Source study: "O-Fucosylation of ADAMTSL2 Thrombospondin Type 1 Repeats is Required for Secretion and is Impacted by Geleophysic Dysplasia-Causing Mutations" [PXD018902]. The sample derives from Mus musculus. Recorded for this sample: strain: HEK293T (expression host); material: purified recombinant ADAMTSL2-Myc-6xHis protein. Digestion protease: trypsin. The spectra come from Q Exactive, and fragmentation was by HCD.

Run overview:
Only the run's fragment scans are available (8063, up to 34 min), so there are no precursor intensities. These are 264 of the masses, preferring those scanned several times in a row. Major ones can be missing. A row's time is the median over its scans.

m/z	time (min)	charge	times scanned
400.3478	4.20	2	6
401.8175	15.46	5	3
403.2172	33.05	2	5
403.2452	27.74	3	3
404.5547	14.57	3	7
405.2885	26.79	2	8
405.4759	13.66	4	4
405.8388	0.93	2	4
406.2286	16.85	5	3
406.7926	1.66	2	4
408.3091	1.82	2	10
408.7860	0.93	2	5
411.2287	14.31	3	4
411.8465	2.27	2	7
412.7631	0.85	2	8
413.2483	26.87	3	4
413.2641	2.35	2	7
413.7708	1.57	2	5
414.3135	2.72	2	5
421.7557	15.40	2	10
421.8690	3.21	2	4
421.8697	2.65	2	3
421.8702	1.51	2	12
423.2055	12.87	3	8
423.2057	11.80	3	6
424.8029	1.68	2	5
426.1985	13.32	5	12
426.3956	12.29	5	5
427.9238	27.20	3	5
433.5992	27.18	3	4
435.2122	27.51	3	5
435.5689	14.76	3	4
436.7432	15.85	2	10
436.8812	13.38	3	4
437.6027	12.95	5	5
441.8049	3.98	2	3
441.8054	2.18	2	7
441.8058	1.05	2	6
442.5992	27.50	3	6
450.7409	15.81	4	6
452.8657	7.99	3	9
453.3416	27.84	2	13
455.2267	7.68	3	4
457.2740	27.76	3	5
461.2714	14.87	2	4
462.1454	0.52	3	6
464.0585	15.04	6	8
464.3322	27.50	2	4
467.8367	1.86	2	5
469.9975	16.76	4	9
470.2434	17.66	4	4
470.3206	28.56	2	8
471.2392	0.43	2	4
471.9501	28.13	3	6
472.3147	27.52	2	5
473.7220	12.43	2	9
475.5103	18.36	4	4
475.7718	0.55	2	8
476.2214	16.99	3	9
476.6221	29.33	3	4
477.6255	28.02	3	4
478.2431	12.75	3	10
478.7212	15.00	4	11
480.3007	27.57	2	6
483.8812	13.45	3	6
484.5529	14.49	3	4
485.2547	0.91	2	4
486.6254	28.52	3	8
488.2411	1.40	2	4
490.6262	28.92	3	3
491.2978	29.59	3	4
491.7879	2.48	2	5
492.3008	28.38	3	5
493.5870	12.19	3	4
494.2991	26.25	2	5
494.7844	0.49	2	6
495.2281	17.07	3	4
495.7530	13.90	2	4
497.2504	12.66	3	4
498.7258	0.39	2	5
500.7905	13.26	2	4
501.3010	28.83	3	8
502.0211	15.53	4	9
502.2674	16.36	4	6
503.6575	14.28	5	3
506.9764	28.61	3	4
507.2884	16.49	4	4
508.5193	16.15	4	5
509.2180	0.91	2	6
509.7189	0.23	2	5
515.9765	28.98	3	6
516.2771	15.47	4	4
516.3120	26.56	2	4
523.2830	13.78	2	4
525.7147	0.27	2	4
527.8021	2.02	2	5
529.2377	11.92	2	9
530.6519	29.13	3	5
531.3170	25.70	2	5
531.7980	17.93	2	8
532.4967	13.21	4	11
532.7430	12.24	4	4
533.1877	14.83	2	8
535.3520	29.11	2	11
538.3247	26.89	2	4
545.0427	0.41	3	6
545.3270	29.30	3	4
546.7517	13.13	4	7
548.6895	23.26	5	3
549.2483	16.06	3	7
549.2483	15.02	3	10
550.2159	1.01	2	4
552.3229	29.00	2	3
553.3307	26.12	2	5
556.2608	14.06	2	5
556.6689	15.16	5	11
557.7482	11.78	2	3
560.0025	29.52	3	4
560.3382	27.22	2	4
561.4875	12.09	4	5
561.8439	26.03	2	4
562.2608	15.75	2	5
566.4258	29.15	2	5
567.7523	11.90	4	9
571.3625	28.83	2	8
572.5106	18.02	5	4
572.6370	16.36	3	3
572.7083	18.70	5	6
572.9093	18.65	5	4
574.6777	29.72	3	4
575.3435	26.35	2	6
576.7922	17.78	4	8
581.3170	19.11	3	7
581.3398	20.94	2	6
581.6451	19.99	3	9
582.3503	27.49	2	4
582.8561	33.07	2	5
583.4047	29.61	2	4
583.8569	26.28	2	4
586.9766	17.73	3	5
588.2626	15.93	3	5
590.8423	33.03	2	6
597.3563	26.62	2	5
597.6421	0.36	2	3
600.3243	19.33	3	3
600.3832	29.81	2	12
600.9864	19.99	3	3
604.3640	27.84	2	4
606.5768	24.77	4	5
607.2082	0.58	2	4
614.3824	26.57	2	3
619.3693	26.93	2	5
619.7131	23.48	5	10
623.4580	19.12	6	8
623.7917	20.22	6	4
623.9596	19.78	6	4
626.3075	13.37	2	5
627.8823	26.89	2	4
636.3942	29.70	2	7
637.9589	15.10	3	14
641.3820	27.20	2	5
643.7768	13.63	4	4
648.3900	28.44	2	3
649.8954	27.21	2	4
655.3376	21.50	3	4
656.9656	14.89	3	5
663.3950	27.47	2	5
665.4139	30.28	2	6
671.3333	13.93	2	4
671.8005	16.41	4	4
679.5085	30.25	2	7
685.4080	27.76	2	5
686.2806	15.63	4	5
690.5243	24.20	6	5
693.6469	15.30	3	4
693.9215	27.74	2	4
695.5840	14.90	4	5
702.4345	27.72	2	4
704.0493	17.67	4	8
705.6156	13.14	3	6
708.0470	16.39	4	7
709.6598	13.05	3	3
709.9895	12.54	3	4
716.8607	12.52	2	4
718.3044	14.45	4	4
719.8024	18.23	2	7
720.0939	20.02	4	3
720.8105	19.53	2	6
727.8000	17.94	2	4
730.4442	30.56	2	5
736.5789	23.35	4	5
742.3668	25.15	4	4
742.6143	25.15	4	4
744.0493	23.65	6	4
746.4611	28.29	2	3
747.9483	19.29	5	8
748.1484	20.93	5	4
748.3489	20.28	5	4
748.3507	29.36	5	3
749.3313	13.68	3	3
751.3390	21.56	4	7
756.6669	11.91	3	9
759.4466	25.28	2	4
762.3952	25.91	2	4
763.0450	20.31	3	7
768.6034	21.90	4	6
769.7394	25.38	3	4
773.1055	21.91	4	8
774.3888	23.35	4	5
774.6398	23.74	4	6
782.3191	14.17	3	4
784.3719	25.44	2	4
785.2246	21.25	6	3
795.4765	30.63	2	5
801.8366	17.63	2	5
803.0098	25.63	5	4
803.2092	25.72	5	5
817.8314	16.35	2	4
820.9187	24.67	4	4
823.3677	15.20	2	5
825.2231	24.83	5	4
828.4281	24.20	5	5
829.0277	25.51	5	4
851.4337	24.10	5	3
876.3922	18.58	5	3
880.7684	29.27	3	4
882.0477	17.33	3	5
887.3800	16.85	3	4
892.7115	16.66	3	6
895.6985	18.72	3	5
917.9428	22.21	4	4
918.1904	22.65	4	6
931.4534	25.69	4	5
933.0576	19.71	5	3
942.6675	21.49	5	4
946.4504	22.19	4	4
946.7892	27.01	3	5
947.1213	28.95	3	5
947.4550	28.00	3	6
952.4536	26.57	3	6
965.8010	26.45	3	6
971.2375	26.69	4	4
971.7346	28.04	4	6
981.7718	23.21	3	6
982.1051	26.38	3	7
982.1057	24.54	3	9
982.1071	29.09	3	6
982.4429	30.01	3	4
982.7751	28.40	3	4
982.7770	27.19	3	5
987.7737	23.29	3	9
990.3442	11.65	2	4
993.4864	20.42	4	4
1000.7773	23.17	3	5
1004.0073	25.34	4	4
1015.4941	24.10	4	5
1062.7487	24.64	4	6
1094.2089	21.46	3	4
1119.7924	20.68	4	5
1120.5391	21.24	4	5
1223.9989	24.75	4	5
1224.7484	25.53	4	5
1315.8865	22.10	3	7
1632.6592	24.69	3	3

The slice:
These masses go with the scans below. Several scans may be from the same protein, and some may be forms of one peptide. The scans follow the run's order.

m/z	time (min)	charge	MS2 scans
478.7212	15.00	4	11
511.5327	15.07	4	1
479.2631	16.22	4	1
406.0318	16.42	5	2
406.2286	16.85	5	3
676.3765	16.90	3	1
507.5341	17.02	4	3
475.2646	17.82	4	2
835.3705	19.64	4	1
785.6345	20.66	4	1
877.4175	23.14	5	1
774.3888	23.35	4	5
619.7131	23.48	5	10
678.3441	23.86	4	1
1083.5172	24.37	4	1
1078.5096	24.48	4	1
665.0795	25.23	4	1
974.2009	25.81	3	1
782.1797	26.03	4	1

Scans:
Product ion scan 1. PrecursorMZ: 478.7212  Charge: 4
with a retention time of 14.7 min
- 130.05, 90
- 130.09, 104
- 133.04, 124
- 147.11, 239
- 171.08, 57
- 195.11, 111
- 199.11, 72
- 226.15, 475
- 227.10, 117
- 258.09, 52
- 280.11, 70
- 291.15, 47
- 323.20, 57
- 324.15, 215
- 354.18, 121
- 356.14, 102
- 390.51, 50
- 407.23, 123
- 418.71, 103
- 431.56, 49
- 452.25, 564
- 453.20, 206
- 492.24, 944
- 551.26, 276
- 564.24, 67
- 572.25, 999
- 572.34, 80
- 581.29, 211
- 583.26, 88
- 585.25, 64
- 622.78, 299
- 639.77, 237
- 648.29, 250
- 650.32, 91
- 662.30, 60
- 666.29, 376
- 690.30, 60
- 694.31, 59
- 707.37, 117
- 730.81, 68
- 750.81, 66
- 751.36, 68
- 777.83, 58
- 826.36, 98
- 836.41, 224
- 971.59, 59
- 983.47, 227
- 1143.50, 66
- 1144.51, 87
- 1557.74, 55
Identified fragments: 147.11 y1, 551.26 y4, 707.37 y5, 354.18 y5++, 836.41 y6, 418.71 y6++, 983.47 y7, 492.24 y7++, 1143.50 y8, 572.25 y8++, 622.78 y9++, 666.29 y10++, 730.81 y11++, 226.15 b2, 323.20 b3, 452.25 b4, 581.29 b5, 291.15 b5++, 130.09 y1-NH3, 650.32 b6-H2O, 751.36 b7-H2O, 195.11 internal-PP, 199.11 internal-PE-CO, 227.10 internal-PE, 258.09 internal-PC[Carbamidomethyl], 324.15 internal-PPE, 356.14 internal-PEE, 453.20 internal-PPEE, 133.04 imm(C(cam)), 1144.51 y8 isotope
Putative peptide: KPPEESTC[Carbamidomethyl]FERPC[Carbamidomethyl]FK (prob. 99%)
From: ADAMTS-like protein 2 (Adamtsl2, Q7TSK7)

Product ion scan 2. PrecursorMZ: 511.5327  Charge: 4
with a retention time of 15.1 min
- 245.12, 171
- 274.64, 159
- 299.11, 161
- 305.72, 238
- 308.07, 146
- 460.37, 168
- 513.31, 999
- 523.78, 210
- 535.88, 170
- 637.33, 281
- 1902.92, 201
Identified fragments: 513.31 y4, 637.33 y11++, 305.72 b5++, 523.78 b8++
Putative peptide: KRLVLC[Carbamidomethyl]M[Oxidation]ELAN[Deamidated]GKPQIR (prob. 50%)
From: ADAMTS-like protein 2 (Adamtsl2, Q7TSK7), if the peptide is right

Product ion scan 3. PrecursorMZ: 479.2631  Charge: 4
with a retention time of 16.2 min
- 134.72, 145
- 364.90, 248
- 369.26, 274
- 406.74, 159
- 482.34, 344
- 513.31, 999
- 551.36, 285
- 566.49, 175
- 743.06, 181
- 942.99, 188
Identified fragments: 513.31 y4, 406.74 y7++, 369.26 b3, 482.34 b4
Putative peptide: RLVLC[Carbamidomethyl]M[Oxidation]ELANGKPQIR (prob. 90%)
From: ADAMTS-like protein 2 (Adamtsl2, Q7TSK7)

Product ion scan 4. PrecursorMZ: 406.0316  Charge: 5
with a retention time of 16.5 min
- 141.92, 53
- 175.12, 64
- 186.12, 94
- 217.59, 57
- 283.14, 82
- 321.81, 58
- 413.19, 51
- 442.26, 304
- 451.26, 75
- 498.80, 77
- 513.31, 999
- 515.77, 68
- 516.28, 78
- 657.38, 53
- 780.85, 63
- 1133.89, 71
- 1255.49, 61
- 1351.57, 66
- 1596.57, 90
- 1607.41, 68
Identified fragments: 175.12 y1, 513.31 y4, 442.26 y8++, 498.80 y9++, 451.26 b7++, 515.77 b8++, 186.12 internal-GK
Putative peptide: KRLVLC[Carbamidomethyl]MELANGKPQIR (prob. 90%)
From: ADAMTS-like protein 2 (Adamtsl2, Q7TSK7)

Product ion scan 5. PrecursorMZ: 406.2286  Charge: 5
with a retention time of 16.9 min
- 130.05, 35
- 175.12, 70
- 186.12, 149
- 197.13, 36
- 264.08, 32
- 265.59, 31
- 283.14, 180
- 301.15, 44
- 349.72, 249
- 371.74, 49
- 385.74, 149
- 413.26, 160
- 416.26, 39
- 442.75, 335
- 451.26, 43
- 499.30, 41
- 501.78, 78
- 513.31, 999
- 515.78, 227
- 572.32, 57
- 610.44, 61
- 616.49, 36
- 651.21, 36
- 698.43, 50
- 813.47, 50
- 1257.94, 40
Compared with scan 4, this peptide measures about 0.98 Da heavier. Recurring here: that scan's b7++, b8++, y1 and y4. Shifted by that mass, divided by the ion's charge: that scan's y8++ to 442.75, y9++ to 499.30.
Identified fragments: 175.12 y1, 416.26 y3, 513.31 y4, 698.43 y6, 349.72 y6++, 813.47 y7, 442.75 y8++, 499.30 y9++, 610.44 b5, 385.74 b6++, 451.26 b7++, 515.78 b8++, 572.32 b9++, 186.12 internal-GK, 301.15 internal-N[Deamidated]GK
Putative peptide: KRLVLC[Carbamidomethyl]MELAN[Deamidated]GKPQIR (prob. 99%)
From: ADAMTS-like protein 2 (Adamtsl2, Q7TSK7)

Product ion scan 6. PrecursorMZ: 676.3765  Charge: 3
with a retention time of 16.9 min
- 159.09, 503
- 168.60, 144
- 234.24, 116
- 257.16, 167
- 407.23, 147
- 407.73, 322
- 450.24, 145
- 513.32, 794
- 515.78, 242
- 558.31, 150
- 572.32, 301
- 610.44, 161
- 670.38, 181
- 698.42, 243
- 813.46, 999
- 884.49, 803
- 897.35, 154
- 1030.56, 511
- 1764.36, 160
Same neutral mass as scan 5, in a different charge state and at about the same time. The peaks in common include that scan's b5, b8++, b9++, y4, y6 and y7.
Identified fragments: 513.32 y4, 257.16 y4++, 698.42 y6, 813.46 y7, 407.23 y7++, 884.49 y8, 610.44 b5, 1030.56 b8, 515.78 b8++, 572.32 b9++, 670.38 precursor-H2O+++
Putative peptide: KRLVLC[Carbamidomethyl]MELAN[Deamidated]GKPQIR (prob. 80%)
From: ADAMTS-like protein 2 (Adamtsl2, Q7TSK7), if the peptide is right

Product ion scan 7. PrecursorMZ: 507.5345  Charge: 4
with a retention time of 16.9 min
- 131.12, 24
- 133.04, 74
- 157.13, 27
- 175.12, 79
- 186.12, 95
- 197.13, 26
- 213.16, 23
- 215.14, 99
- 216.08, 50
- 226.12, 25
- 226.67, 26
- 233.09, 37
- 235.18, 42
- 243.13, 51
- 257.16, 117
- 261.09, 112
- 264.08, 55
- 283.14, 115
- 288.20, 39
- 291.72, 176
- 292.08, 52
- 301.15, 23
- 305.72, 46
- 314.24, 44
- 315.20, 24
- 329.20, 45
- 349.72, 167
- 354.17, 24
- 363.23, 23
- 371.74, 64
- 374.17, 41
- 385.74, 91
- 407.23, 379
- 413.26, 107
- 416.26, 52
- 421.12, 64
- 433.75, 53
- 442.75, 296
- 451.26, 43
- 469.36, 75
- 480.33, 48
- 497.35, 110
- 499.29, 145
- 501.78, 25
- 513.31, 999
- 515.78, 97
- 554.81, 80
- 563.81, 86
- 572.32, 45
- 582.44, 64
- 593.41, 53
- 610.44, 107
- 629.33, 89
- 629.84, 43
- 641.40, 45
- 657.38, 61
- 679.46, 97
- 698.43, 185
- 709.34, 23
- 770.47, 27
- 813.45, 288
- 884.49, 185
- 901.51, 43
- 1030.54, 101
Same neutral mass as scan 5, in a different charge state and at about the same time. Recurring here: that scan's y1, y3, y4, y6, y6++, y7, y8++ and y9++.
Identified fragments: 175.12 y1, 288.20 y2, 416.26 y3, 513.31 y4, 257.16 y4++, 641.40 y5, 698.43 y6, 349.72 y6++, 813.45 y7, 407.23 y7++, 884.49 y8, 442.75 y8++, 499.29 y9++, 563.81 y10++, 629.33 y11++, 709.34 y12++, 497.35 b4, 610.44 b5, 305.72 b5++, 770.47 b6, 385.74 b6++, 901.51 b7, 451.26 b7++, 1030.54 b8, 515.78 b8++, 572.32 b9++, 554.81 y10-H2O++, 480.33 b4-NH3, 593.41 b5-NH3, 582.44 a5, 186.12 internal-GK, 213.16 internal-LV, 215.14 internal-EL-CO, 226.12 internal-PQ, 233.09 internal-ME-CO, 243.13 internal-EL, 261.09 internal-ME, 264.08 internal-C[Carbamidomethyl]M-CO, 292.08 internal-C[Carbamidomethyl]M, 301.15 internal-N[Deamidated]GK, 374.17 internal-MEL, 421.12 internal-C[Carbamidomethyl]ME, 133.04 imm(C(cam))
Putative peptide: KRLVLC[Carbamidomethyl]MELAN[Deamidated]GKPQIR (prob. 99%)
From: ADAMTS-like protein 2 (Adamtsl2, Q7TSK7)

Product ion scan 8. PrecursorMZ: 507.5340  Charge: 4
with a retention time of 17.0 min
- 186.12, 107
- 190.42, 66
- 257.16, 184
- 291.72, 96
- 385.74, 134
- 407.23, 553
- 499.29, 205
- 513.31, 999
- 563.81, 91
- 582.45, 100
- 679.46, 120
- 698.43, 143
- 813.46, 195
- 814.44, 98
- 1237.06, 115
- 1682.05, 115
The same neutral mass as scan 5, at another charge and at about the same time. Recurring here: that scan's b6++, y4, y6, y7 and y9++.
Identified fragments: 513.31 y4, 257.16 y4++, 698.43 y6, 813.46 y7, 407.23 y7++, 499.29 y9++, 563.81 y10++, 385.74 b6++, 186.12 internal-GK
Putative peptide: KRLVLC[Carbamidomethyl]MELAN[Deamidated]GKPQIR (prob. 90%)
From: ADAMTS-like protein 2 (Adamtsl2, Q7TSK7)

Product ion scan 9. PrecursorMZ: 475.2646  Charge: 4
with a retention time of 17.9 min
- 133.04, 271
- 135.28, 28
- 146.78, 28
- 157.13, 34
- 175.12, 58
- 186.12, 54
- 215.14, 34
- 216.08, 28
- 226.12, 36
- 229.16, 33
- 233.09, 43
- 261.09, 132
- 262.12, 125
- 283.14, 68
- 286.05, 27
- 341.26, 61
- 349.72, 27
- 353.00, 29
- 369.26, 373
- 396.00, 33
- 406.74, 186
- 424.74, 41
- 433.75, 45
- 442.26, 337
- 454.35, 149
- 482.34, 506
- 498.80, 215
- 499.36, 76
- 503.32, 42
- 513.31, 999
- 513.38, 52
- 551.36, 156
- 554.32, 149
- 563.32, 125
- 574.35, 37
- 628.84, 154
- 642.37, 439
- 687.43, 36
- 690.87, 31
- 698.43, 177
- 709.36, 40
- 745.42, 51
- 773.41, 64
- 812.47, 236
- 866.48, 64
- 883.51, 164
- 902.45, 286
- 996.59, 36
Against scan 3, the neutral mass is about 15.99 Da lighter. Recurring here: scan 3's b3, b4, y4 and y7++.
Identified fragments: 175.12 y1, 513.31 y4, 698.43 y6, 349.72 y6++, 812.47 y7, 406.74 y7++, 883.51 y8, 442.26 y8++, 996.59 y9, 498.80 y9++, 563.32 y10++, 628.84 y11++, 369.26 b3, 482.34 b4, 642.37 b5, 773.41 b6, 902.45 b7, 866.48 y8-NH3, 433.75 y8-NH3++, 554.32 y10-H2O++, 341.26 a3, 454.35 a4, 745.42 a6, 186.12 internal-GK, 226.12 internal-PQ, 233.09 internal-ME-CO, 261.09 internal-ME, 133.04 imm(C(cam))
Putative peptide: RLVLC[Carbamidomethyl]MELANGKPQIR (prob. 99%)
From: ADAMTS-like protein 2 (Adamtsl2, Q7TSK7)

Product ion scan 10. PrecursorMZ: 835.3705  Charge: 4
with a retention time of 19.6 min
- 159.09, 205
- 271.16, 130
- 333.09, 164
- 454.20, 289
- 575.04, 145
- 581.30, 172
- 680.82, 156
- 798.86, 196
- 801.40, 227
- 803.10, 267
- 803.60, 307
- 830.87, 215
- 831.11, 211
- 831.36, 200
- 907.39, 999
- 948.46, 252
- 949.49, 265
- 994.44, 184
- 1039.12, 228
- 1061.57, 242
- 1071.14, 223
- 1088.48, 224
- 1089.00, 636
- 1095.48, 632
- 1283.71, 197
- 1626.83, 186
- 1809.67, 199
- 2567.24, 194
Identified fragments: 907.39 y7, 454.20 y7++, 994.44 y8, 1095.48 y9, 803.10 y25++++, 581.30 b5, 830.87 precursor-NH3++++, 159.09 imm(W)
Putative peptide: KPPEESTC[Carbamidomethyl]FERPC[Carbamidomethyl]FKWYTSPWSEC[Carbamidomethyl]TK as its M+1 isotope (prob. 60%)
From: ADAMTS-like protein 2 (Adamtsl2, Q7TSK7), if the peptide is right

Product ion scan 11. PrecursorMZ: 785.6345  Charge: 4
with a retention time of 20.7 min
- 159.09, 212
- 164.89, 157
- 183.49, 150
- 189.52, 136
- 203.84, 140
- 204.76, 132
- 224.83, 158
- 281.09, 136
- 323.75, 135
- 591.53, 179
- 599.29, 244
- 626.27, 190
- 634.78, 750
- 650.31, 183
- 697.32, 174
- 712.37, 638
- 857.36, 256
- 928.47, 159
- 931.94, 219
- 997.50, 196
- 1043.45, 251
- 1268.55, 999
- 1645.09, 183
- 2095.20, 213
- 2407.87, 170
Identified fragments: 697.32 y5, 857.36 y6, 1268.55 y9, 634.78 y9++, 599.29 b5, 712.37 b6, 997.50 b9, 650.31 b13++, 626.27 y9-NH3++, 159.09 imm(W)
Putative peptide: HQSFVLVGETGSGKTTQIPQWC[Carbamidomethyl]VEYMR as its M+1 isotope (prob. 90%)
From: ATP-dependent RNA helicase DHX15 (Dhx15, O35286)

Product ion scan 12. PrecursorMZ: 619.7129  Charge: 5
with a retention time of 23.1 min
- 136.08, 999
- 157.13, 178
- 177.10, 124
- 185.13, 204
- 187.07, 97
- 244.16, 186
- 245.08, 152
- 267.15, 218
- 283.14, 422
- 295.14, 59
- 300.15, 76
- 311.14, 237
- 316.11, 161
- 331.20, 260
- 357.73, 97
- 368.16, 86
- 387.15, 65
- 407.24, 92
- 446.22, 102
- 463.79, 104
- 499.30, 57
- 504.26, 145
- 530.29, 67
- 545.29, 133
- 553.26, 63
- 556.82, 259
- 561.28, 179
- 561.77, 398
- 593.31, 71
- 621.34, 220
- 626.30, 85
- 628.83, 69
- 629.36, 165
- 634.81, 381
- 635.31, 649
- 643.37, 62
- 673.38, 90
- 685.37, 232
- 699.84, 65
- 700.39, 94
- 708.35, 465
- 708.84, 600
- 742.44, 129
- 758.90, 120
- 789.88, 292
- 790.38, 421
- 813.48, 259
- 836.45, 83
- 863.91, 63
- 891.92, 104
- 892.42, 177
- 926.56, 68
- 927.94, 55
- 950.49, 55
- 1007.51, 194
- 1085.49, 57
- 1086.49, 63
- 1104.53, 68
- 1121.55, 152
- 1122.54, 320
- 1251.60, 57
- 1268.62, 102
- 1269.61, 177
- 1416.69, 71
Identified fragments: none made
Putative peptide: no confident match

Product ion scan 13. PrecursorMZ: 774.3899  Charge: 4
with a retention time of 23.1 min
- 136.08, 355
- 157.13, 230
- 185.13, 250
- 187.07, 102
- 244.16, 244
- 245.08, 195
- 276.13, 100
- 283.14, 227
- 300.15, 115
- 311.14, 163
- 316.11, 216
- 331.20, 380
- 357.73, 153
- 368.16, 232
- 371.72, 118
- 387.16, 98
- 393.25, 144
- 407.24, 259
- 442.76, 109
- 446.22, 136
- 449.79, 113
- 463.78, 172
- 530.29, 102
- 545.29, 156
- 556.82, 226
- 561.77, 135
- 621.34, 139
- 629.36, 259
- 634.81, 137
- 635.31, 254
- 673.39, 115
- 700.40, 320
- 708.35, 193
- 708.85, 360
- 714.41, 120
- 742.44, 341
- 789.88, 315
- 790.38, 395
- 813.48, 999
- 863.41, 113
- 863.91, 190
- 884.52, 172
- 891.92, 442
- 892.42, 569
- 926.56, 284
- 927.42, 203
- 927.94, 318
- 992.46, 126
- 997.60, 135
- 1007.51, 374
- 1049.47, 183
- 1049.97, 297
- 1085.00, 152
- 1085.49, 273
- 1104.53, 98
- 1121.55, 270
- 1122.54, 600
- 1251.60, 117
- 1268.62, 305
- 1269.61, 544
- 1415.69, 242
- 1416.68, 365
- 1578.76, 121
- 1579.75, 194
Identified fragments: 1269.61 y10, 635.31 y10++, 1416.68 y11, 708.85 y11++, 1122.54 y18++, 1251.60 y10-H2O
Putative peptide: ELHGQSPVVTPC[Carbamidomethyl]NKQFLSQFEM[Oxidation]QSRK as its M+3 isotope (prob. 35%)
From: Cleavage and polyadenylation specificity factor subunit 6 (Cpsf6, Q6NVF9), if the peptide is right

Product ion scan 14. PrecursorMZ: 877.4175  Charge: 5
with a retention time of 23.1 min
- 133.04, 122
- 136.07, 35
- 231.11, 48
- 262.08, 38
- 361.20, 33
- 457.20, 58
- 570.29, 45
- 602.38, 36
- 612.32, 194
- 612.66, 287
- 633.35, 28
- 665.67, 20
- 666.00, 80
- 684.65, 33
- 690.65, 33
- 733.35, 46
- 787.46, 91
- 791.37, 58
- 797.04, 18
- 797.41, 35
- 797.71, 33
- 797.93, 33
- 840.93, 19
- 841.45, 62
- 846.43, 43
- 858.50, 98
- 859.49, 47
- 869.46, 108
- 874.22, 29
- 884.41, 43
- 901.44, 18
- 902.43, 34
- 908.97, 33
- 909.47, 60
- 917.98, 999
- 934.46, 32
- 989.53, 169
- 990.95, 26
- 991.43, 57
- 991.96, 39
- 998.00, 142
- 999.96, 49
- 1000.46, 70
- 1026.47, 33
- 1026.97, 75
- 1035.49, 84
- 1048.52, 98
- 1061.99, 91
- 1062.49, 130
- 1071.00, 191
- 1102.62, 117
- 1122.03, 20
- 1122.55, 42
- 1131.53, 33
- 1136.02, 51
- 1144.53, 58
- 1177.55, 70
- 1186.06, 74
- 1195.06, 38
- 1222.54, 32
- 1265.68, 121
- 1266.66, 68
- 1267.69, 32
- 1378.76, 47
Identified fragments: 840.93 y14++, 902.43 y23+++, 1048.52 b20-H2O++
Putative peptide: VHSPGHPHAHLPEHSGHELGHGHQELDPDN[Deamidated]EGELRHTRK as its M+1 isotope (prob. 15%); or VHSPGHPHAHLPEHSGHELGHGHQELDPDNEGELRHTRK as its M+2 isotope (prob. 15%)
From: Zinc transporter ZIP10 (Slc39a10, Q6P5F6), if the peptide is right

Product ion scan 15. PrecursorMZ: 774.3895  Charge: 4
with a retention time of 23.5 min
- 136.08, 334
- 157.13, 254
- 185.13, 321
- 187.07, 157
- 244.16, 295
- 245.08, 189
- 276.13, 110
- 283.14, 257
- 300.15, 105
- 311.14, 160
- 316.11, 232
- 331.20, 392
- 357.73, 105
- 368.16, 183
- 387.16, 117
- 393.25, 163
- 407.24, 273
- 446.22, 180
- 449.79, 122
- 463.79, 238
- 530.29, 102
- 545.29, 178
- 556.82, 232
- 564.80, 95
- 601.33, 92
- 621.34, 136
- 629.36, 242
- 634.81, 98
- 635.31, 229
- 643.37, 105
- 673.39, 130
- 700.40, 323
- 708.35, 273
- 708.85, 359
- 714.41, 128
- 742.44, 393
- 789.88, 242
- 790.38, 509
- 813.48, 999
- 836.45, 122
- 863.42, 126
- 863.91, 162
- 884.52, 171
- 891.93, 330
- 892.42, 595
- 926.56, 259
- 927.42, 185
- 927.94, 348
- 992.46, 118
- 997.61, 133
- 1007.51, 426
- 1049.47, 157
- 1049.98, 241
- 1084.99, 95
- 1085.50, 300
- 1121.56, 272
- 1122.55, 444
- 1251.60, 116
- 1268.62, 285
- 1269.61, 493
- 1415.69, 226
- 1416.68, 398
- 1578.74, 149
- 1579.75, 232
Identified fragments: none made
Putative peptide: no confident match

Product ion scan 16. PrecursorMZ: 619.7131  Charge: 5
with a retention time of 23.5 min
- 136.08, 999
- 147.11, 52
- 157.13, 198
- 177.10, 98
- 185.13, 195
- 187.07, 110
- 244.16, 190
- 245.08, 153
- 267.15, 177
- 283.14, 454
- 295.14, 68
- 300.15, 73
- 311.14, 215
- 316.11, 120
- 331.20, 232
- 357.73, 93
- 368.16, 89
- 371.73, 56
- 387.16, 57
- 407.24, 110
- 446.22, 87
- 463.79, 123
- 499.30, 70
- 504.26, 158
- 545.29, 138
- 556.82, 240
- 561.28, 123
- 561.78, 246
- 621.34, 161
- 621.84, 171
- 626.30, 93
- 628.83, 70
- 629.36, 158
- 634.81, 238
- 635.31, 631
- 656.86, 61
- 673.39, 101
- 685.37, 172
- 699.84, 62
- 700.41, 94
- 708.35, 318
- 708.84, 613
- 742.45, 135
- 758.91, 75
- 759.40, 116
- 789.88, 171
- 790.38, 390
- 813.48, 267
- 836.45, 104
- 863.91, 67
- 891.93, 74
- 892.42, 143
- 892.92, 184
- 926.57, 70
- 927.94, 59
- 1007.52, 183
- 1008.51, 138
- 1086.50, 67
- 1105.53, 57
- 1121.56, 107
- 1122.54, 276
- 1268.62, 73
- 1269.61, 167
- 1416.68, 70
Identified fragments: none made
Putative peptide: unassigned

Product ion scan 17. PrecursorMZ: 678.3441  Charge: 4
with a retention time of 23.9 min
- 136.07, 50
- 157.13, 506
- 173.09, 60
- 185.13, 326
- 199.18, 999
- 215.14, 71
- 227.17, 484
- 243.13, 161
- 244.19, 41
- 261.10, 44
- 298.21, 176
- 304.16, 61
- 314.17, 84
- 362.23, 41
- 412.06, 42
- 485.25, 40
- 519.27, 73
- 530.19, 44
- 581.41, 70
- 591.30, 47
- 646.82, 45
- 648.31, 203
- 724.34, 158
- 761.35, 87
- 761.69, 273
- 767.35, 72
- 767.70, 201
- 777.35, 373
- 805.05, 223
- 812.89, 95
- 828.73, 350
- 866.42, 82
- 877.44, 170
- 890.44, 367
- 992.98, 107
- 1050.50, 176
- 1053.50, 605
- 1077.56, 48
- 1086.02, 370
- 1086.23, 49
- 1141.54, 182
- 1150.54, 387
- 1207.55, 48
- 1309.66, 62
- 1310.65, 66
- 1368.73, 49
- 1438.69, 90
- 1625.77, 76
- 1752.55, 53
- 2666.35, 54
Identified fragments: 519.27 y4, 648.31 y5, 777.35 y6, 890.44 y7, 1053.50 y8, 591.30 y9++, 1309.66 y10, 1438.69 y11, 812.89 y12++, 992.98 y15++, 1050.50 y16++, 1086.02 y17++, 724.34 y17+++, 1150.54 y18++, 767.35 y18+++, 805.05 y19+++, 828.73 y20+++, 866.42 y21+++, 227.17 b2, 298.21 b3, 646.82 y10-NH3++, 1141.54 y18-H2O++, 199.18 a2, 157.13 internal-LA-CO, 185.13 internal-LA, 215.14 internal-LE-CO, 243.13 internal-LE, 314.17 internal-ALE, 136.07 imm(Y), 1310.65 y10 isotope
Putative peptide: ILALEADMTKWEQKYLEENVMR (prob. 99%)

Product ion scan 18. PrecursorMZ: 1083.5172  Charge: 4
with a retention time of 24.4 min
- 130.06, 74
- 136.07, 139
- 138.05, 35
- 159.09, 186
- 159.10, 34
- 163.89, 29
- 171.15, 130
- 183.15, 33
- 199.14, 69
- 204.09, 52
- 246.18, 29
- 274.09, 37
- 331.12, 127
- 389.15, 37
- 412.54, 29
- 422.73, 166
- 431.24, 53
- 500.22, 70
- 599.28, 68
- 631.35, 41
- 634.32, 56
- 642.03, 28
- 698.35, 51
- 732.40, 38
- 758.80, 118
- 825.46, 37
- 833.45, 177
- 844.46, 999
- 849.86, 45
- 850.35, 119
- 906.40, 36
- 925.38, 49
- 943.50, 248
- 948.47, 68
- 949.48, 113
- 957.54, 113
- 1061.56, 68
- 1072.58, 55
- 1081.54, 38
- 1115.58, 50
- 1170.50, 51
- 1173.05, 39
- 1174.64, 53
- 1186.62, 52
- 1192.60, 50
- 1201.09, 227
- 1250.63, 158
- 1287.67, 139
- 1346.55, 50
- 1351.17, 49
Identified fragments: 431.24 y3, 631.35 y5, 732.40 y6, 833.45 y7, 948.47 y8, 1061.56 y9, 1174.64 y10, 943.50 y16++, 1201.09 y21++, 1250.63 y22++, 1170.50 b10, 758.80 b13++, 849.86 b15-H2O++, 850.35 b15-NH3++, 906.40 b16-H2O++, 949.48 y8 isotope
Putative peptide: M[Oxidation]SDEIVHNLDGC[Carbamidomethyl]EISLVGDDLDPERESLLLDTTSLQQR as its M+2 isotope (prob. 90%)

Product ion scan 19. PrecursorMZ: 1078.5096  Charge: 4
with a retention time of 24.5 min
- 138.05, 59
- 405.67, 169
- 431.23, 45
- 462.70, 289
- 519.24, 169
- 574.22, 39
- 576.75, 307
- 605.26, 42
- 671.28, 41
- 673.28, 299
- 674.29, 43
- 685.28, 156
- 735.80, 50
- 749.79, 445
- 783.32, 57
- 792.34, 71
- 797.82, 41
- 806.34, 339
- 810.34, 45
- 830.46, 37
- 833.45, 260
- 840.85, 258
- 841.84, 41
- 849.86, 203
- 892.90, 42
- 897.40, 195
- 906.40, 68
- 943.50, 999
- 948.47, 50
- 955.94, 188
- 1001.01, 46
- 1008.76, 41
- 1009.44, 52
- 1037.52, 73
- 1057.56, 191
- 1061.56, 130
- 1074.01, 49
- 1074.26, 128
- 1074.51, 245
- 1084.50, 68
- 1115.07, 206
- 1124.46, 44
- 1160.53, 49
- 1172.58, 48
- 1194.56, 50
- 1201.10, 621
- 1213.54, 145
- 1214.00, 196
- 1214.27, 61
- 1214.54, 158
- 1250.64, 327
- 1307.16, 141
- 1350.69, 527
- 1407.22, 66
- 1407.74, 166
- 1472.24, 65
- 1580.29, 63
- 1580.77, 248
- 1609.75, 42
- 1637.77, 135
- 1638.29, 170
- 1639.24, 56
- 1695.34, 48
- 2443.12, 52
Identified fragments: 431.23 y3, 833.45 y7, 948.47 y8, 1061.56 y9, 830.46 y14++, 943.50 y16++, 1001.01 y17++, 1057.56 y18++, 1115.07 y19++, 1172.58 y20++, 1201.10 y21++, 1250.64 y22++, 1307.16 y23++, 1350.69 y24++, 1407.22 y25++, 1580.29 y28++, 1637.77 y29++, 574.22 b5, 673.28 b6, 810.34 b7, 405.67 b7++, 462.70 b8++, 519.24 b9++, 576.75 b10++, 605.26 b11++, 685.28 b12++, 749.79 b13++, 806.34 b14++, 849.86 b15++, 906.40 b16++, 955.94 b17++, 1213.54 b22++, 1008.76 b27+++, 792.34 b7-H2O, 797.82 b14-NH3++, 840.85 b15-H2O++, 897.40 b16-H2O++, 1074.01 precursor-H2O++++, 1074.26 precursor-NH3++++, 1074.51 precursor-NH3++++ isotope
Putative peptide: M[Oxidation]S[Dehydrated]DEIVHNLDGC[Carbamidomethyl]EISLVGDDLDPERESLLLDMASLQQR (prob. 70%); or M[Oxidation]SD[Dehydrated]EIVHNLDGC[Carbamidomethyl]EISLVGDDLDPERESLLLDMASLQQR (prob. 5%); or M[Oxidation]SDE[Dehydrated]IVHNLDGC[Carbamidomethyl]EISLVGDDLDPERESLLLDMASLQQR (prob. 5%)
From: Calsyntenin-3 (Clstn3, Q99JH7)

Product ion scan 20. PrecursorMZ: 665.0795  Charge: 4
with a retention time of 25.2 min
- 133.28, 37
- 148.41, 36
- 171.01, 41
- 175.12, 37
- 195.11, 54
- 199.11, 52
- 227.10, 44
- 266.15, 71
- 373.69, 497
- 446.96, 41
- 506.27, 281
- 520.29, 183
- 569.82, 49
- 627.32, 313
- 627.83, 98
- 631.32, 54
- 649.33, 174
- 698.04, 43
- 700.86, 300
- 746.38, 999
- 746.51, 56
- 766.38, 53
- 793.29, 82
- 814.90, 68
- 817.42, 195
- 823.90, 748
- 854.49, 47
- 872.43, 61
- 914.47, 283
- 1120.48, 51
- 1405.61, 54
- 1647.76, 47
Identified fragments: 175.12 y1, 520.29 y4, 649.33 y5, 746.38 y6, 373.69 y6++, 817.42 y7, 914.47 y8, 506.27 y9++, 854.49 b8, 569.82 b10++, 627.32 b11++, 700.86 b12++, 766.38 b13++, 823.90 b14++, 872.43 b15++, 631.32 y5-H2O, 814.90 b14-H2O++, 195.11 internal-PP, 199.11 internal-PE-CO, 227.10 internal-PE, 266.15 internal-PPA
Putative peptide: KLGIDDLVHFDFMDPPAPETLMR (prob. 99%)
From: ATP-dependent RNA helicase DHX15 (Dhx15, O35286)

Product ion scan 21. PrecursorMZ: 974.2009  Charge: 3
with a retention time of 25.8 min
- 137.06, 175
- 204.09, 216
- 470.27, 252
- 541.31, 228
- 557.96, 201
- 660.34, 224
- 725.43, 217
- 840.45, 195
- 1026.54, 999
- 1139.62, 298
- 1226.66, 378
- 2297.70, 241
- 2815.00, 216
Identified fragments: 470.27 y4, 541.31 y5, 725.43 y7, 840.45 y8, 1026.54 y9, 1139.62 y10, 1226.66 y11
Putative peptide: LLPDGRTLIVGGEASTLSIWDLAAPTPR as its M+1 isotope (prob. 90%)
From: Transducin-like enhancer protein 4 (Tle4, Q62441)

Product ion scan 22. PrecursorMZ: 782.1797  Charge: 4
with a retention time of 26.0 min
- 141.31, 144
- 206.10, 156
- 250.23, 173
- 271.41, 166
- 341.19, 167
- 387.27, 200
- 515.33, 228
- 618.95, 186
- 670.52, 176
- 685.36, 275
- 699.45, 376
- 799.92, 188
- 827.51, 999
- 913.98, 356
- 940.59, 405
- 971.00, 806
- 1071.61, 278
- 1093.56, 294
Identified fragments: 387.27 y3, 515.33 y4, 699.45 y6, 827.51 y7, 940.59 y8, 1071.61 y9
Putative peptide: QIRAEKPLFSSNPELDNLMIQAIQVLR as its M+2 isotope (prob. 50%); or QIRAEKPLFSSN[Deamidated]PELDNLMIQAIQVLR as its M+1 isotope (prob. 5%)
From: Homeobox protein Meis1 (Meis1, Q60954), if the peptide is right

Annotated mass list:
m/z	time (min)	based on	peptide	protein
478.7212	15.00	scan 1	KPPEESTC[Carbamidomethyl]FERPC[Carbamidomethyl]FK	Adamtsl2
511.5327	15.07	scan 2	KRLVLC[Carbamidomethyl]M[Oxidation]ELAN[Deamidated]GKPQIR (only a guess)	Adamtsl2, if the peptide is right
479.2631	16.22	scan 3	RLVLC[Carbamidomethyl]M[Oxidation]ELANGKPQIR	Adamtsl2
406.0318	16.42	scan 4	KRLVLC[Carbamidomethyl]MELANGKPQIR	Adamtsl2
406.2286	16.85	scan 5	KRLVLC[Carbamidomethyl]MELAN[Deamidated]GKPQIR	Adamtsl2
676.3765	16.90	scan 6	KRLVLC[Carbamidomethyl]MELAN[Deamidated]GKPQIR (uncertain)	Adamtsl2, if the peptide is right
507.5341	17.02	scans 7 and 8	KRLVLC[Carbamidomethyl]MELAN[Deamidated]GKPQIR	Adamtsl2
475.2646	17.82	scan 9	RLVLC[Carbamidomethyl]MELANGKPQIR	Adamtsl2
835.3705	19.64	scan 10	KPPEESTC[Carbamidomethyl]FERPC[Carbamidomethyl]FKWYTSPWSEC[Carbamidomethyl]TK as its M+1 isotope (uncertain)	Adamtsl2, if the peptide is right
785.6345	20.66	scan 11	HQSFVLVGETGSGKTTQIPQWC[Carbamidomethyl]VEYMR as its M+1 isotope	Dhx15
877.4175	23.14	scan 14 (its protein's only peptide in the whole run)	VHSPGHPHAHLPEHSGHELGHGHQELDPDN[Deamidated]EGELRHTRK as its M+1 isotope (only a guess)	Slc39a10, if the peptide is right (rests on one peptide)
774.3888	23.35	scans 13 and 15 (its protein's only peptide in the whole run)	ELHGQSPVVTPC[Carbamidomethyl]NKQFLSQFEM[Oxidation]QSRK as its M+3 isotope (only a guess)	Cpsf6, if the peptide is right (rests on one peptide)
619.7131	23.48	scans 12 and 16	unknown	-
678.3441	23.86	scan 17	ILALEADMTKWEQKYLEENVMR	-
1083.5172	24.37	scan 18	M[Oxidation]SDEIVHNLDGC[Carbamidomethyl]EISLVGDDLDPERESLLLDTTSLQQR as its M+2 isotope	-
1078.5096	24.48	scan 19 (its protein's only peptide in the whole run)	M[Oxidation]S[Dehydrated]DEIVHNLDGC[Carbamidomethyl]EISLVGDDLDPERESLLLDMASLQQR (site uncertain)	Clstn3 (rests on one peptide)
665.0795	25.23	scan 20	KLGIDDLVHFDFMDPPAPETLMR	Dhx15
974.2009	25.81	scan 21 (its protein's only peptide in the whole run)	LLPDGRTLIVGGEASTLSIWDLAAPTPR as its M+1 isotope	Tle4 (rests on one peptide)
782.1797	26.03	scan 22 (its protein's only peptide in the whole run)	QIRAEKPLFSSNPELDNLMIQAIQVLR as its M+2 isotope (uncertain)	Meis1, if the peptide is right (rests on one peptide)

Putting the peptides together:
- Scans 1, 3, 4, 5, 7, 8 and 9: 3 peptides of ADAMTS-like protein 2 (Adamtsl2, Q7TSK7). These scans cover residues 822-838 and 848-862 of its 957 residues. Scans 2, 6 and 10 may belong here too.
- Scans 11 and 20: 2 peptides of ATP-dependent RNA helicase DHX15 (Dhx15, O35286). These scans cover residues 153-179 and 516-538 of its 795 residues.